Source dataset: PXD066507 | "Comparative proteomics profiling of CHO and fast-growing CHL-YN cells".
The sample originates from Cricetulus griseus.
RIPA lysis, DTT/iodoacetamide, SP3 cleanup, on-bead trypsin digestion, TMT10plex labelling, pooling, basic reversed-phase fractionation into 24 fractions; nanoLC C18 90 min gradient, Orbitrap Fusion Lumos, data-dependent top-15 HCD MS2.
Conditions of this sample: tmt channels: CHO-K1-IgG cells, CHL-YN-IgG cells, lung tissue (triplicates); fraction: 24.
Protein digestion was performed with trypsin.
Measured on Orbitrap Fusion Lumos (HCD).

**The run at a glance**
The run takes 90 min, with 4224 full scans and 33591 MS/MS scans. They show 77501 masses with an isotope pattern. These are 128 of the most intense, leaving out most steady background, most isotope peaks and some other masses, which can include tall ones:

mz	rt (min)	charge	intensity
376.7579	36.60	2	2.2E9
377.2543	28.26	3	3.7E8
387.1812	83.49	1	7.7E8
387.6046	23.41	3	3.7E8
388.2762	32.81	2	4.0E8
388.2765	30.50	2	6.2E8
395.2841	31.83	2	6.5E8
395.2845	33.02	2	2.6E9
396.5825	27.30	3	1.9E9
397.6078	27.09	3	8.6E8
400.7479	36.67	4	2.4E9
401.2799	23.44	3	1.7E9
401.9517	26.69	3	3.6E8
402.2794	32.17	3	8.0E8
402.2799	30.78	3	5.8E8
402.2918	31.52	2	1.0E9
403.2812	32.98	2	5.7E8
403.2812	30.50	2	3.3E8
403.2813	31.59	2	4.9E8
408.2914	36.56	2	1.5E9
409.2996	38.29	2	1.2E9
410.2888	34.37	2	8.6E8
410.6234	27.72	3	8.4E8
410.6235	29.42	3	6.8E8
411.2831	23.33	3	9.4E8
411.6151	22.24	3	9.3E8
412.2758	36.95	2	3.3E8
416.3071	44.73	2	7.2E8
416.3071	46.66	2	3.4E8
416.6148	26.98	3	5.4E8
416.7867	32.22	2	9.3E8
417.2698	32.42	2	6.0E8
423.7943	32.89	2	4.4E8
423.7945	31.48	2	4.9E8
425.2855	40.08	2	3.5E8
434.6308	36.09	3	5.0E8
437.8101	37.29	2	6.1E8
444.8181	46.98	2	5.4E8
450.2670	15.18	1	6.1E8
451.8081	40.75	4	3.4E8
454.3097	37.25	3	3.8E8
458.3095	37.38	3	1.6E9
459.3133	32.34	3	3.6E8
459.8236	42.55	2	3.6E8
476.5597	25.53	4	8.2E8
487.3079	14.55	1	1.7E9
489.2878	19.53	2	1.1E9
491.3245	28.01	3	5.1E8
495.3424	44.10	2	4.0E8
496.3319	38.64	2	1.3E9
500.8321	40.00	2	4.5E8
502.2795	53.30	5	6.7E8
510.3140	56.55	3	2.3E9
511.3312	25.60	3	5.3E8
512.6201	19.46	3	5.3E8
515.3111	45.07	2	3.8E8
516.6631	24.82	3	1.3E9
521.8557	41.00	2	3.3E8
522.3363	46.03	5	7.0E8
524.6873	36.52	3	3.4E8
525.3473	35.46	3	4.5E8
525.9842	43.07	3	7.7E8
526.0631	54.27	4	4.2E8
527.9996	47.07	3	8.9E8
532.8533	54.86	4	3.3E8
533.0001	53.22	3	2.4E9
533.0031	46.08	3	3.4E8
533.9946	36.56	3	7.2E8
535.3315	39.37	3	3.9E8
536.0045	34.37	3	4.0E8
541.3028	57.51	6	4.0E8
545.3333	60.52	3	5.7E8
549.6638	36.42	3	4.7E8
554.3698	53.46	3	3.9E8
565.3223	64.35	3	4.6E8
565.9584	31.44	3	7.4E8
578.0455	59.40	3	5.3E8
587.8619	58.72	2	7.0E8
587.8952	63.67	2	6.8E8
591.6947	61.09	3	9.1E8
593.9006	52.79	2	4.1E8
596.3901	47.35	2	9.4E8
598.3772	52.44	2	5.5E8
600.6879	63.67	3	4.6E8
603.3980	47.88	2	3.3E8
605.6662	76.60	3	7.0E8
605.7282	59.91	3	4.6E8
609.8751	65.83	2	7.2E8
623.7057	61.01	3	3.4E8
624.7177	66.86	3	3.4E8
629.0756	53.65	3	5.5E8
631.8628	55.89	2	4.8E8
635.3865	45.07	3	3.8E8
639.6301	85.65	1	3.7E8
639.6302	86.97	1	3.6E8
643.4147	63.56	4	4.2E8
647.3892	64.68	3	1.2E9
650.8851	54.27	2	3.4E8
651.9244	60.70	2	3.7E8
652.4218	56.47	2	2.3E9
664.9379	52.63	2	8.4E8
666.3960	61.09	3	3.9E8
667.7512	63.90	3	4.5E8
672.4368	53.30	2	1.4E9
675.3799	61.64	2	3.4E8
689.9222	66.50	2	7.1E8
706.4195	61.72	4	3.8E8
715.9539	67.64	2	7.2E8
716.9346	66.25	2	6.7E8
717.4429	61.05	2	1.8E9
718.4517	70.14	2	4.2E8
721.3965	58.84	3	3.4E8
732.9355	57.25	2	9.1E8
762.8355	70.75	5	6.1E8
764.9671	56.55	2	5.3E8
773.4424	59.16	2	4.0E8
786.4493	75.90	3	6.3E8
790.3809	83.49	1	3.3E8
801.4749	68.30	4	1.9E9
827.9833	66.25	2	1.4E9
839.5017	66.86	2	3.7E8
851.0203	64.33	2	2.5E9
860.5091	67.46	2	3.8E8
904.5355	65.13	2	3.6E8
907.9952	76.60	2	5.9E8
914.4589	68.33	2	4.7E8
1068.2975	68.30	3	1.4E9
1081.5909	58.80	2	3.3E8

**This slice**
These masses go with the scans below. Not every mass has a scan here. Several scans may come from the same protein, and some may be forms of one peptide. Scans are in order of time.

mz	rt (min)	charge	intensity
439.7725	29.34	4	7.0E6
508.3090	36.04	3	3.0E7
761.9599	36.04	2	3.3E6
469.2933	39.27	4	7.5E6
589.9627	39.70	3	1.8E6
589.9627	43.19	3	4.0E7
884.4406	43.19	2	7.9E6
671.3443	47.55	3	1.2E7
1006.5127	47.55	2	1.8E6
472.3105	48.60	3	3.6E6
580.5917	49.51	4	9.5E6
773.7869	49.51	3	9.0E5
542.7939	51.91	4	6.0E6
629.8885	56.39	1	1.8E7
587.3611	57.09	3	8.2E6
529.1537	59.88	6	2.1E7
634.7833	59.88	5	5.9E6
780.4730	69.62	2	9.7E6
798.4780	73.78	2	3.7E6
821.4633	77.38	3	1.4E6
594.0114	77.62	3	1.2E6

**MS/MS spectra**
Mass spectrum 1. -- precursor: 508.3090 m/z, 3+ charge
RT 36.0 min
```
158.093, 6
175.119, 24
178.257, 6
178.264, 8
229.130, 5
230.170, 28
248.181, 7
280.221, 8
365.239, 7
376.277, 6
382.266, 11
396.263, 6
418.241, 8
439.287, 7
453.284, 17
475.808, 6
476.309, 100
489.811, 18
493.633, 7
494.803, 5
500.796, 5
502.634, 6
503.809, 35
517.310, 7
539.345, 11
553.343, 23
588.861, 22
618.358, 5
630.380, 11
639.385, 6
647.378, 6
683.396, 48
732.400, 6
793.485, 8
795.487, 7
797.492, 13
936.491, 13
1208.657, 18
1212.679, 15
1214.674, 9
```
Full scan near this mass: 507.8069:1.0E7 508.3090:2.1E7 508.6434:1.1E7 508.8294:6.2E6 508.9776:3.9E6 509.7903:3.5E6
Possible identities:
1) (+229.16)-K(+229.16)GFNTVATAR | confident, 99%
Source protein: Epoxide hydrolase (LOC100758590, A0A8C2QP60)
Peak annotations: 503.809 b5++ | 230.170 whole tag | 175.119 y1 | 553.343 b6++ | 588.861 b7++ | 453.284 b4++ | 936.491 y9 | 630.380 b8-H2O++ | 418.241 y4 | 517.310 y5 | 158.093 y1-NH3 | 732.400 y7 | 396.263 b3++ | 502.634 parent-NH3+++ | 639.385 b8++ | 494.803 b5-H2O++ | 229.130 y2-NH3 | 618.358 y6

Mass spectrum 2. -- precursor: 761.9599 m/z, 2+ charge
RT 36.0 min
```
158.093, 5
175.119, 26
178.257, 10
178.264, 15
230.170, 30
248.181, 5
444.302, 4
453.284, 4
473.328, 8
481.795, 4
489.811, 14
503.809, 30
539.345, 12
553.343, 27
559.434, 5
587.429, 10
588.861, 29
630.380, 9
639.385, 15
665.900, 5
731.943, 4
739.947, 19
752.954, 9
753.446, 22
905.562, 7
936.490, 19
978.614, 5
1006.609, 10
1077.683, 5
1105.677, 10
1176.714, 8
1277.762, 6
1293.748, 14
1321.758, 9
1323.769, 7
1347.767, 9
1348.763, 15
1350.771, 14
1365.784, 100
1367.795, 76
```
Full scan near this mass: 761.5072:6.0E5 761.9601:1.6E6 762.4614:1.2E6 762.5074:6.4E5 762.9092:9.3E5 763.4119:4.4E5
Same neutral mass as scan 1, at another charge and at about the same time. Recurring here: scan 1's b5++, b6++, b7++, b8++, y1 and y9.
Possible identities:
1) (+229.16)-K(+229.16)GFNTVATAR | confident, 99%
Source protein: Epoxide hydrolase (LOC100758590, A0A8C2QP60)
Peak annotations: 230.170 whole tag | 503.809 b5++ | 588.861 b7++ | 553.343 b6++ | 175.119 y1 | 753.446 parent-NH3++ | 936.490 y9 | 639.385 b8++ | 1006.609 b5 | 1105.677 b6 | 587.429 b1 | 630.380 b8-H2O++ | 752.954 parent-H2O++ | 1176.714 b7 | 905.562 b4 | 1277.762 b8 | 1077.683 a6 | 158.093 y1-NH3 | 559.434 a1 | 978.614 a5 | 665.900 b9-H2O++

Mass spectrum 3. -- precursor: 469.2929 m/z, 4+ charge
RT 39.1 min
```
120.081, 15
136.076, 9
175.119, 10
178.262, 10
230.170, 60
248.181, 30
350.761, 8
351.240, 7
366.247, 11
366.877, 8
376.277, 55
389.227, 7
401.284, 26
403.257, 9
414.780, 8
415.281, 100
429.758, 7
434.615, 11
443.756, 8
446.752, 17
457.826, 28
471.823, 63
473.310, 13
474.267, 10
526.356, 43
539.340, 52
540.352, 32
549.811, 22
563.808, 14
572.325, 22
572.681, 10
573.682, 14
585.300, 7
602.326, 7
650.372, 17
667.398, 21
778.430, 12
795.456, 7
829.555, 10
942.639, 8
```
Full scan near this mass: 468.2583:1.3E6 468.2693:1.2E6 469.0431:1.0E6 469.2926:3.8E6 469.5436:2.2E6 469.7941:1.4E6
Possible identities:
1) (+229.16)-IK(+229.16)ELHQQYK(+229.16) | confident, 99%
Source protein: Lysine-specific histone demethylase 1A (Kdm1a, A0A9J7FBJ8)
Peak annotations: 415.281 b3++ | 471.823 b4++ | 230.170 whole tag | 376.277 y1 | 539.340 y2 | 540.352 b5++ | 667.398 y3 | 650.372 y3-NH3 | 778.430 y4-NH3 | 829.555 b3 | 403.257 b6+++ | 136.076 imm. Y | 942.639 b4 | 350.761 b2++ | 795.456 y4

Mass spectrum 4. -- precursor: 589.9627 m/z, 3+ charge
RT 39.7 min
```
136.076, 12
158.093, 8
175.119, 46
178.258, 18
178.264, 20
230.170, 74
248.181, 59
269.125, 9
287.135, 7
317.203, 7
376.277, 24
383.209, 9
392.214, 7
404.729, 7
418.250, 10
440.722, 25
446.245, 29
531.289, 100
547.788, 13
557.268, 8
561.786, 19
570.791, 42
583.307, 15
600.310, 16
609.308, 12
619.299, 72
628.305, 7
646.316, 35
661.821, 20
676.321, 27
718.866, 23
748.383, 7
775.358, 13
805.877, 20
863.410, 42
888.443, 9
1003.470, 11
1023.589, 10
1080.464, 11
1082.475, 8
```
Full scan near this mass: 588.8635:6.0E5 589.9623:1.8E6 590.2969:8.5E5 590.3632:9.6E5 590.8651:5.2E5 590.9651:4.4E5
Possible identities:
1) (+229.16)-SEYRDLEDGGLER | confident, 99%
Source protein: Epoxide hydrolase (LOC100758590, A0A8C2QP60)
Peak annotations: 531.289 y5 | 230.170 whole tag | 619.299 b8++ | 175.119 y1 | 863.410 b5-NH3 | 646.316 y6 | 446.245 b2 | 676.321 b10++ | 440.722 b5++ | 661.821 y11++ | 561.786 b7++ | 775.358 y7 | 136.076 imm. Y | 609.308 b3 | 1003.470 y9 | 418.250 a2 | 888.443 y8 | 383.209 b4++ | 158.093 y1-NH3 | 748.383 b4-NH3 | 628.305 y6-H2O | 317.203 b1 | 287.135 y2-NH3

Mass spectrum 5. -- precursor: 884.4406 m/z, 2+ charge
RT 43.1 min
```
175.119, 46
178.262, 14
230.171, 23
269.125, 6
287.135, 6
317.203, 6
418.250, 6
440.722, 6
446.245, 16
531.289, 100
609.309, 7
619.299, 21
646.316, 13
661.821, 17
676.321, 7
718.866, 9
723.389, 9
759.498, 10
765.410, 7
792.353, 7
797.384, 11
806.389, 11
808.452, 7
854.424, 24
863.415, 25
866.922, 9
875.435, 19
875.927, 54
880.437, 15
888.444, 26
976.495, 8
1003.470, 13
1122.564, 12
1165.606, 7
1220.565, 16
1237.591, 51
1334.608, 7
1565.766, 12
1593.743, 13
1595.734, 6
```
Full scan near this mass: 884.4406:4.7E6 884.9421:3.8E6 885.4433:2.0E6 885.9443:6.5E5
The same neutral mass as scan 4, at another charge, but 3 min later. The peaks in common include that scan's b8++, b10++, y1, y5, y6, y8, y9 and y11++.
Possible identities:
1) (+229.16)-SEYRDLEDGGLER | confident, 99%
Source protein: Epoxide hydrolase (LOC100758590, A0A8C2QP60)
Peak annotations: 531.289 y5 | 875.927 parent-NH3++ | 1237.591 b8 | 175.119 y1 | 888.444 y8 | 863.415 b5-NH3 | 230.171 whole tag | 619.299 b8++ | 875.435 parent-H2O++ | 661.821 y11++ | 446.245 b2 | 1220.565 b8-NH3 | 880.437 b5 | 1003.470 y9 | 646.316 y6 | 1122.564 b7 | 797.384 b12++ | 976.495 b6-NH3 | 765.410 b4 | 1334.608 b10-NH3 | 609.309 b3 | 676.321 b10++ | 287.135 y2-NH3 | 418.250 a2 | 317.203 b1

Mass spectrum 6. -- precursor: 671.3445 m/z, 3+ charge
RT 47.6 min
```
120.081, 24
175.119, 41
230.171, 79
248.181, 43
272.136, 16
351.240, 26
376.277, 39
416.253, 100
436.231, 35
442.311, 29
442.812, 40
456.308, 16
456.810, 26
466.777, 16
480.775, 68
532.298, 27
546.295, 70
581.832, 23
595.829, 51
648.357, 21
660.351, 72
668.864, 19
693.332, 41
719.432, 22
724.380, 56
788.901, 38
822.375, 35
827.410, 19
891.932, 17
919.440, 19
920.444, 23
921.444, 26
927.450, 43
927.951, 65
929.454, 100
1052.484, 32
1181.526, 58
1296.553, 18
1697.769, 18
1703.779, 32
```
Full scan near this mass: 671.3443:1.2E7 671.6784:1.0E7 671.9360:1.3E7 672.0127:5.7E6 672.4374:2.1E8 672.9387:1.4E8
Possible identities:
1) (+229.16)-EK(+229.16)DEMVEQEFNR | confident, 99%
Source protein: Lysine-specific histone demethylase 1A (Kdm1a, A0A9J7FBJ8)
Peak annotations: 416.253 b3++ | 230.171 whole tag | 660.351 b7++ | 546.295 b5++ | 480.775 b4++ | 1181.526 y9 | 724.380 b8++ | 595.829 b6++ | 175.119 y1 | 693.332 y5 | 788.901 b9++ | 822.375 y6 | 436.231 y3 | 1052.484 y8 | 921.444 y7 | 120.081 imm. F | 827.410 y11++ | 1296.553 y10 | 272.136 y2-NH3

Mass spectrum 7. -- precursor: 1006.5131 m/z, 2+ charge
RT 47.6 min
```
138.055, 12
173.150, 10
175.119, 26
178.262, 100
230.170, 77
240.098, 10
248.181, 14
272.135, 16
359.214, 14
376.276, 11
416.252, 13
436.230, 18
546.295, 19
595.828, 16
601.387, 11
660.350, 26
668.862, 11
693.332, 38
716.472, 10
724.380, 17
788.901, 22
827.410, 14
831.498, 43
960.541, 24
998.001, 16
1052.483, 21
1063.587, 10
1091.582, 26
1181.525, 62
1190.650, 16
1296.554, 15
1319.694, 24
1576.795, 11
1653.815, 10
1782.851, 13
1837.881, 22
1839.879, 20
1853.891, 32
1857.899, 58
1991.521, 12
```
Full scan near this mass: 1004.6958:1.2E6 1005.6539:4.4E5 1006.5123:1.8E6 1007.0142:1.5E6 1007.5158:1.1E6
The same neutral mass as scan 6, at another charge and at about the same time. Recurring here: scan 6's b9++, y1, y3, y5, y8, y9, y10 and y11++.
Possible identities:
1) (+229.16)-EK(+229.16)DEMVEQEFNR | confident, 99%
Source protein: Lysine-specific histone demethylase 1A (Kdm1a, A0A9J7FBJ8)
Peak annotations: 230.170 whole tag | 1181.525 y9 | 831.498 b3 | 693.332 y5 | 175.119 y1 | 660.350 b7++ | 1091.582 b5 | 960.541 b4 | 1319.694 b7 | 788.901 b9++ | 1052.483 y8 | 436.230 y3 | 724.380 b8++ | 272.135 y2-NH3 | 1190.650 b6 | 998.001 parent-NH3++ | 595.828 b6++ | 1296.554 y10 | 827.410 y11++ | 359.214 b1 | 1576.795 b9 | 1653.815 y11 | 716.472 b2 | 1063.587 a5

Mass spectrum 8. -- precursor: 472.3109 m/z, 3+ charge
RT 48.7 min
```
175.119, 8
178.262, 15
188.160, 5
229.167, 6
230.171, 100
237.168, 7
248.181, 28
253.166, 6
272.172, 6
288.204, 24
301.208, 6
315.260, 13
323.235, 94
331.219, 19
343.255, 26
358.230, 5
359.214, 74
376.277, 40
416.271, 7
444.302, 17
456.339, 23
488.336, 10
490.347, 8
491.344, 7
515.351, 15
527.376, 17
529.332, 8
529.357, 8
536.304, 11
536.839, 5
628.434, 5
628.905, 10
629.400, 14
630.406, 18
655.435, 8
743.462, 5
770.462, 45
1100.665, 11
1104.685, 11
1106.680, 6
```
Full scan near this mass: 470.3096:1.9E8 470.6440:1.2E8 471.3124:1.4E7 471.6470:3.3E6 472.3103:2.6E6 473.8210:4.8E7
Possible identities:
1) (+229.16)-LLAQDIRK(+229.16) | confident, 99%
Source protein: Epoxide hydrolase (LOC100758590, A0A8C2QP60)
Peak annotations: 230.171 whole tag | 323.235 y3++ | 770.462 b5 | 376.277 y1 | 343.255 b1 | 456.339 b2 | 527.376 b3 | 515.351 y2-NH3 | 315.260 a1 | 655.435 b4 | 358.230 y7+++ | 536.839 y7++ | 743.462 y4-NH3 | 628.434 y3-NH3

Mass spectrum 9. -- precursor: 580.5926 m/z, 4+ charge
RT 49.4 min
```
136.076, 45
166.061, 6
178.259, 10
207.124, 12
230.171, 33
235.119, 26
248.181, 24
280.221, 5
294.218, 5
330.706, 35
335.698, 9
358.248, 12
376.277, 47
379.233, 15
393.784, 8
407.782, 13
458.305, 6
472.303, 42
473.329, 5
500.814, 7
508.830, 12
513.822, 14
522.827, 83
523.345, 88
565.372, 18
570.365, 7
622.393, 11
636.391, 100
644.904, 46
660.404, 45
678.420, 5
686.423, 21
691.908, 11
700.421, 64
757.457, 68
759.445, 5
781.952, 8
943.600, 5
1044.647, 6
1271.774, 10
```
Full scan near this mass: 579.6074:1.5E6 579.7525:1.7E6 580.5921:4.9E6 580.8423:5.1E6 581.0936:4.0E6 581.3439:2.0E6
Possible identities:
1) (+229.16)-K(+229.16)QVETLNQYPHFK(+229.16) | confident, 99%
Source protein: Epoxide hydrolase (LOC100758590, A0A8C2QP60)
Peak annotations: 636.391 b7++ | 523.345 y2 | 522.827 b5++ | 757.457 y4 | 700.421 b8++ | 376.277 y1 | 136.076 imm. Y | 660.404 y3 | 472.303 b4++ | 330.706 y3++ | 230.171 whole tag | 235.119 int. PH | 379.233 y4++ | 513.822 b5-H2O++ | 407.782 b3++ | 207.124 int. PH-CO | 358.248 b2++ | 691.908 b8-NH3++ | 1271.774 b7 | 781.952 b9++ | 570.365 b6-H2O++ | 1044.647 b5 | 943.600 b4 | 294.218 b1++

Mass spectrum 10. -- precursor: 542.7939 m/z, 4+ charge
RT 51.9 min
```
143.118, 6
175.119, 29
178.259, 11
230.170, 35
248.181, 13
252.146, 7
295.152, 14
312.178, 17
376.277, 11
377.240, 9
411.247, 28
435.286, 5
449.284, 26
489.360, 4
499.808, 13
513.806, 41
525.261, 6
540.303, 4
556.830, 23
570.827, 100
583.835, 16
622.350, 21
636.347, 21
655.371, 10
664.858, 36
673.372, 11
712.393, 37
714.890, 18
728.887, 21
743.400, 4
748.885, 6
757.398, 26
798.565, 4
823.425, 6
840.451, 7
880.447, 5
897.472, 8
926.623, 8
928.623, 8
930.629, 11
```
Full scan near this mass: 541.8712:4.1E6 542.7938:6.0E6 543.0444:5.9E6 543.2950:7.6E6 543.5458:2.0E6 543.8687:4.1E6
Possible identities:
1) (+229.16)-FYK(+229.16)ENMGQGIMVHR | confident, 99%
Source protein: Epoxide hydrolase (LOC100758590, A0A8C2QP60)
Peak annotations: 570.827 b5++ | 513.806 b4++ | 712.393 y6 | 664.858 b7++ | 230.170 whole tag | 175.119 y1 | 411.247 y3 | 757.398 b9++ | 449.284 b3++ | 636.347 b6++ | 728.887 b8++ | 312.178 y2 | 295.152 y2-NH3 | 655.371 y5 | 377.240 b1 | 897.472 y8 | 840.451 y7 | 525.261 y4-NH3 | 748.885 b9-NH3++ | 823.425 y7-NH3 | 880.447 y8-NH3 | 540.303 b2

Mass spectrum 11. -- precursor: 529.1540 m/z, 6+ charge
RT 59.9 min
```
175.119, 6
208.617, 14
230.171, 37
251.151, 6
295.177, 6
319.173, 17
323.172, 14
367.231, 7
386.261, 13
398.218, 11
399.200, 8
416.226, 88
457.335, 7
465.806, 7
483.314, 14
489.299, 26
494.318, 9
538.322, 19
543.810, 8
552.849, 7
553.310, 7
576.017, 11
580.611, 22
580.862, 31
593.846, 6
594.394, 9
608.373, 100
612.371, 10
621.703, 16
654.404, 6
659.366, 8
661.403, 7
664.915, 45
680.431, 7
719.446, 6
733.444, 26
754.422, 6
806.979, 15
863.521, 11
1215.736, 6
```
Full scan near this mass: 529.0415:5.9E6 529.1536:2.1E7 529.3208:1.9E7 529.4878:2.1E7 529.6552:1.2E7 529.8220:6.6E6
Possible identities:
1) (+229.16)-TK(+229.16)IEGLDIHFIHVK(+229.16)PPQLPSGR | confident, 99%
Source protein: Epoxide hydrolase (LOC100758590, A0A8C2QP60)
Peak annotations: 608.373 b7++ | 416.226 y4 | 664.915 b8++ | 230.171 whole tag | 489.299 b9+++ | 733.444 b9++ | 538.322 b10+++ | 319.173 y3 | 621.703 b12+++ | 806.979 b10++ | 208.617 y4++ | 323.172 int. PPQ | 863.521 b11++ | 398.218 y4-H2O | 576.017 b11+++ | 594.394 int. HVK(+229.16) | 494.318 b5++ | 399.200 y4-NH3 | 465.806 b4++ | 680.431 int. K(+229.16)PPQ | 457.335 int. VK(+229.16) | 175.119 y1 | 754.422 y7 | 1215.736 b7 | 251.151 int. IH | 654.404 y10++

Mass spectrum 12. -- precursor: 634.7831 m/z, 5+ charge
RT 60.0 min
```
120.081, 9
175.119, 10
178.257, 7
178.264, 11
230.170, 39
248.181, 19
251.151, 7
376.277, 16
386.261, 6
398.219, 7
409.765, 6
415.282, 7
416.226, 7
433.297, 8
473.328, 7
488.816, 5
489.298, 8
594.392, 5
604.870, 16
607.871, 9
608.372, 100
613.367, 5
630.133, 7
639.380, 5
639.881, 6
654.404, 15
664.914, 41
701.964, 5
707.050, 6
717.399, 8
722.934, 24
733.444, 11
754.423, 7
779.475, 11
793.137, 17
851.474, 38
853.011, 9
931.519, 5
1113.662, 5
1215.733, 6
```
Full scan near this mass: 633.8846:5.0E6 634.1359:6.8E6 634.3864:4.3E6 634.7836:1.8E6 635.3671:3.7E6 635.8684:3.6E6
Same neutral mass as scan 11, in a different charge state and at about the same time. The peaks in common include scan 11's b7++, b8++, b9++, b9+++, y1, y4, y7 and y10++.
Possible identities:
1) (+229.16)-TK(+229.16)IEGLDIHFIHVK(+229.16)PPQLPSGR | confident, 99%
Source protein: Epoxide hydrolase (LOC100758590, A0A8C2QP60)
Peak annotations: 608.372 b7++ | 664.914 b8++ | 230.170 whole tag | 851.474 y8 | 722.934 y11++ | 604.870 y9++ | 654.404 y10++ | 779.475 y12++ | 733.444 b9++ | 175.119 y1 | 853.011 y13++ | 120.081 imm. F | 489.298 b9+++ | 754.423 y7 | 398.219 y4-H2O | 251.151 int. IH | 416.226 y4 | 1215.733 b7 | 594.392 int. HVK(+229.16)

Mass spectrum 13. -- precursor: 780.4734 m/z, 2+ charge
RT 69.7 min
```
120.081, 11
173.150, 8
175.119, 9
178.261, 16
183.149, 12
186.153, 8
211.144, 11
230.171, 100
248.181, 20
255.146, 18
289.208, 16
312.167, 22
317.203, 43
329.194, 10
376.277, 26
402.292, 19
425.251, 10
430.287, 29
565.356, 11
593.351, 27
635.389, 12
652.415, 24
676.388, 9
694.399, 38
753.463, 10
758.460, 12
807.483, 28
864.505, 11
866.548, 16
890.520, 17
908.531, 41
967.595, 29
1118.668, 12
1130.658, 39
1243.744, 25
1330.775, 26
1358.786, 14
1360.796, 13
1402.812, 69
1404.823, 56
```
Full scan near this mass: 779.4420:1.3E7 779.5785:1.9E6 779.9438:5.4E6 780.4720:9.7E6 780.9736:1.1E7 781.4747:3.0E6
Possible identities:
1) (+229.16)-SLYTLTPLLGPR | confident, 99%
Source protein: Epoxide hydrolase (LOC100758590, A0A8C2QP60)
Peak annotations: 230.171 whole tag | 317.203 b1 | 908.531 b6 | 1130.658 y10 | 694.399 b4 | 430.287 b2 | 967.595 y9 | 807.483 b5 | 593.351 b3 | 1243.744 y11 | 652.415 y6 | 312.167 y3-NH3 | 402.292 a2 | 255.146 y2-NH3 | 890.520 b6-H2O | 289.208 a1 | 866.548 y8 | 1118.668 b8 | 183.149 int. PL-CO | 635.389 y6-NH3 | 211.144 int. PL | 565.356 a3 | 425.251 y4-NH3 | 753.463 y7 | 329.194 y3 | 175.119 y1 | 676.388 b4-H2O

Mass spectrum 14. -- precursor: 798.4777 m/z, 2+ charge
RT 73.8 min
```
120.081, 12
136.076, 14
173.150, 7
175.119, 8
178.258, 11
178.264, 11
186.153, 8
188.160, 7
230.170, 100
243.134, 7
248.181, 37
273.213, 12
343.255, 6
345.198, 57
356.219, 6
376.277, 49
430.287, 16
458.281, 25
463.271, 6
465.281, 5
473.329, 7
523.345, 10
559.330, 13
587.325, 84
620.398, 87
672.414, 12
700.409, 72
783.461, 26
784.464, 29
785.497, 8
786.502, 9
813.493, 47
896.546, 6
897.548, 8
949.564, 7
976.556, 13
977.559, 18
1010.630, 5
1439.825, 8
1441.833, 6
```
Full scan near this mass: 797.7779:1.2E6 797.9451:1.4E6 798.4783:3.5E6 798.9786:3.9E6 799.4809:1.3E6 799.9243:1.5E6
Possible identities:
1) (+229.16)-DIELLYPFK(+229.16) | confident, 99%
Source protein: Epoxide hydrolase (LOC100758590, A0A8C2QP60)
Peak annotations: 230.170 whole tag | 620.398 y3 | 587.325 b3 | 700.409 b4 | 345.198 b1 | 376.277 y1 | 813.493 b5 | 783.461 y4 | 458.281 b2 | 430.287 a2 | 136.076 imm. Y | 559.330 a3 | 976.556 b6 | 672.414 a4 | 120.081 imm. F | 523.345 y2 | 785.497 a5 | 243.134 int. IE | 896.546 y5 | 356.219 int. IEL

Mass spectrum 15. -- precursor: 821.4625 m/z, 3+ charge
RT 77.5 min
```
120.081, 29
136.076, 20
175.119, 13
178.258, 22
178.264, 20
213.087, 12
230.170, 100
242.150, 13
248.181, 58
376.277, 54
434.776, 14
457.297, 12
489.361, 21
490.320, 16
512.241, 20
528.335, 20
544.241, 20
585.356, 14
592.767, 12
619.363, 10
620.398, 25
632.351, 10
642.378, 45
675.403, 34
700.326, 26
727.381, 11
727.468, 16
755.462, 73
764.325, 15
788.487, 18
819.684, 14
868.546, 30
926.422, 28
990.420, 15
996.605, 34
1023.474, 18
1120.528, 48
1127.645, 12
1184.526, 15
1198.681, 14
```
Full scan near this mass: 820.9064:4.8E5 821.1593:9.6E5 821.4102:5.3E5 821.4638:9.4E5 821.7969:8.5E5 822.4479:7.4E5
Possible identities:
1) (+229.16)-FLGYTERDIELLYPFK(+229.16) | tentative, 45%
Source protein: Epoxide hydrolase (LOC100758590, A0A8C2QP60), if the peptide is right
Peak annotations: 230.170 whole tag | 376.277 y1 | 120.081 imm. F | 620.398 y3 | 136.076 imm. Y | 490.320 b2 | 727.381 b10++

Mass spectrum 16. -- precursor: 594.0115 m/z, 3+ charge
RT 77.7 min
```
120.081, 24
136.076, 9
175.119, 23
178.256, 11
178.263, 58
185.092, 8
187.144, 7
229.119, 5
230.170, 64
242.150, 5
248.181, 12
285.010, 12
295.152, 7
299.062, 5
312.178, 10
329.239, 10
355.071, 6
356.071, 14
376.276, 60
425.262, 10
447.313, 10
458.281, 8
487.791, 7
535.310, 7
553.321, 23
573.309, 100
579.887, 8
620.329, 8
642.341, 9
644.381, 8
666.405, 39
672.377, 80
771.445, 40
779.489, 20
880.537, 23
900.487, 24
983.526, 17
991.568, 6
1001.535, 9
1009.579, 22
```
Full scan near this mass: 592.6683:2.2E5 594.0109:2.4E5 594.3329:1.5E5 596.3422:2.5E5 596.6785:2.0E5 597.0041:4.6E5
Possible identities:
1) (+229.16)-VEDVVETLLQLHR | confident, 99%
Source protein: Protein FAN (Nsmaf, A0A8C2QBR7)
Peak annotations: 573.309 b3 | 672.377 b4 | 230.170 whole tag | 771.445 b5 | 666.405 y5 | 900.487 b6 | 175.119 y1 | 880.537 y7 | 553.321 y4 | 1009.579 y8 | 779.489 y6 | 983.526 b7-H2O | 312.178 y2 | 425.262 y3 | 329.239 b1 | 1001.535 b7 | 458.281 b2 | 644.381 a4 | 535.310 y4-H2O | 295.152 y2-NH3 | 991.568 y8-H2O | 229.119 int. VE | 242.150 int. LQ

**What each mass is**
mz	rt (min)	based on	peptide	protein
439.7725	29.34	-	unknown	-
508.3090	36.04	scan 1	(+229.16)-K(+229.16)GFNTVATAR	Epoxide hydrolase (A0A8C2QP60)
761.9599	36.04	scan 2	(+229.16)-K(+229.16)GFNTVATAR	Epoxide hydrolase (A0A8C2QP60)
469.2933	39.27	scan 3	(+229.16)-IK(+229.16)ELHQQYK(+229.16)	Kdm1a
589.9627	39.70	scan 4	(+229.16)-SEYRDLEDGGLER	Epoxide hydrolase (A0A8C2QP60)
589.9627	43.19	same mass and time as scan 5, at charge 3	(+229.16)-SEYRDLEDGGLER	Epoxide hydrolase (A0A8C2QP60)
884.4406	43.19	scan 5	(+229.16)-SEYRDLEDGGLER	Epoxide hydrolase (A0A8C2QP60)
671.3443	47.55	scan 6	(+229.16)-EK(+229.16)DEMVEQEFNR	Kdm1a
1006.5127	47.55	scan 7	(+229.16)-EK(+229.16)DEMVEQEFNR	Kdm1a
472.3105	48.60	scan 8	(+229.16)-LLAQDIRK(+229.16)	Epoxide hydrolase (A0A8C2QP60)
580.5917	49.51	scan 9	(+229.16)-K(+229.16)QVETLNQYPHFK(+229.16)	Epoxide hydrolase (A0A8C2QP60)
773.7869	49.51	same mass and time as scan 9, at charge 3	(+229.16)-K(+229.16)QVETLNQYPHFK(+229.16)	Epoxide hydrolase (A0A8C2QP60)
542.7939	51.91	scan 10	(+229.16)-FYK(+229.16)ENMGQGIMVHR	Epoxide hydrolase (A0A8C2QP60)
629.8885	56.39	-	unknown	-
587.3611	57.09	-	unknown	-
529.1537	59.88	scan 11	(+229.16)-TK(+229.16)IEGLDIHFIHVK(+229.16)PPQLPSGR	Epoxide hydrolase (A0A8C2QP60)
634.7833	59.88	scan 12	(+229.16)-TK(+229.16)IEGLDIHFIHVK(+229.16)PPQLPSGR	Epoxide hydrolase (A0A8C2QP60)
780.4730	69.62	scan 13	(+229.16)-SLYTLTPLLGPR	Epoxide hydrolase (A0A8C2QP60)
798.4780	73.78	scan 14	(+229.16)-DIELLYPFK(+229.16)	Epoxide hydrolase (A0A8C2QP60)
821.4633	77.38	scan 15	(+229.16)-FLGYTERDIELLYPFK(+229.16) (only a guess)	Epoxide hydrolase (A0A8C2QP60), if the peptide is right
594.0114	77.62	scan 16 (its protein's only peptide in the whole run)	(+229.16)-VEDVVETLLQLHR	Nsmaf (rests on one peptide)

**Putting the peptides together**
- Scans 1, 2, 4, 5, 8, 9, 10, 11, 12, 13 and 14: 8 peptides of Epoxide hydrolase (LOC100758590, A0A8C2QP60). These scans cover residues 105-139, 197-206, 256-267, 278-286, 335-347, 373-386 and 440-447 of its 455 residues. Scan 15 may belong here too.
- Scans 3, 6 and 7: 2 peptides of Lysine-specific histone demethylase 1A (Kdm1a, A0A9J7FBJ8). These scans cover residues 507-518 and 589-597 of its 986 residues.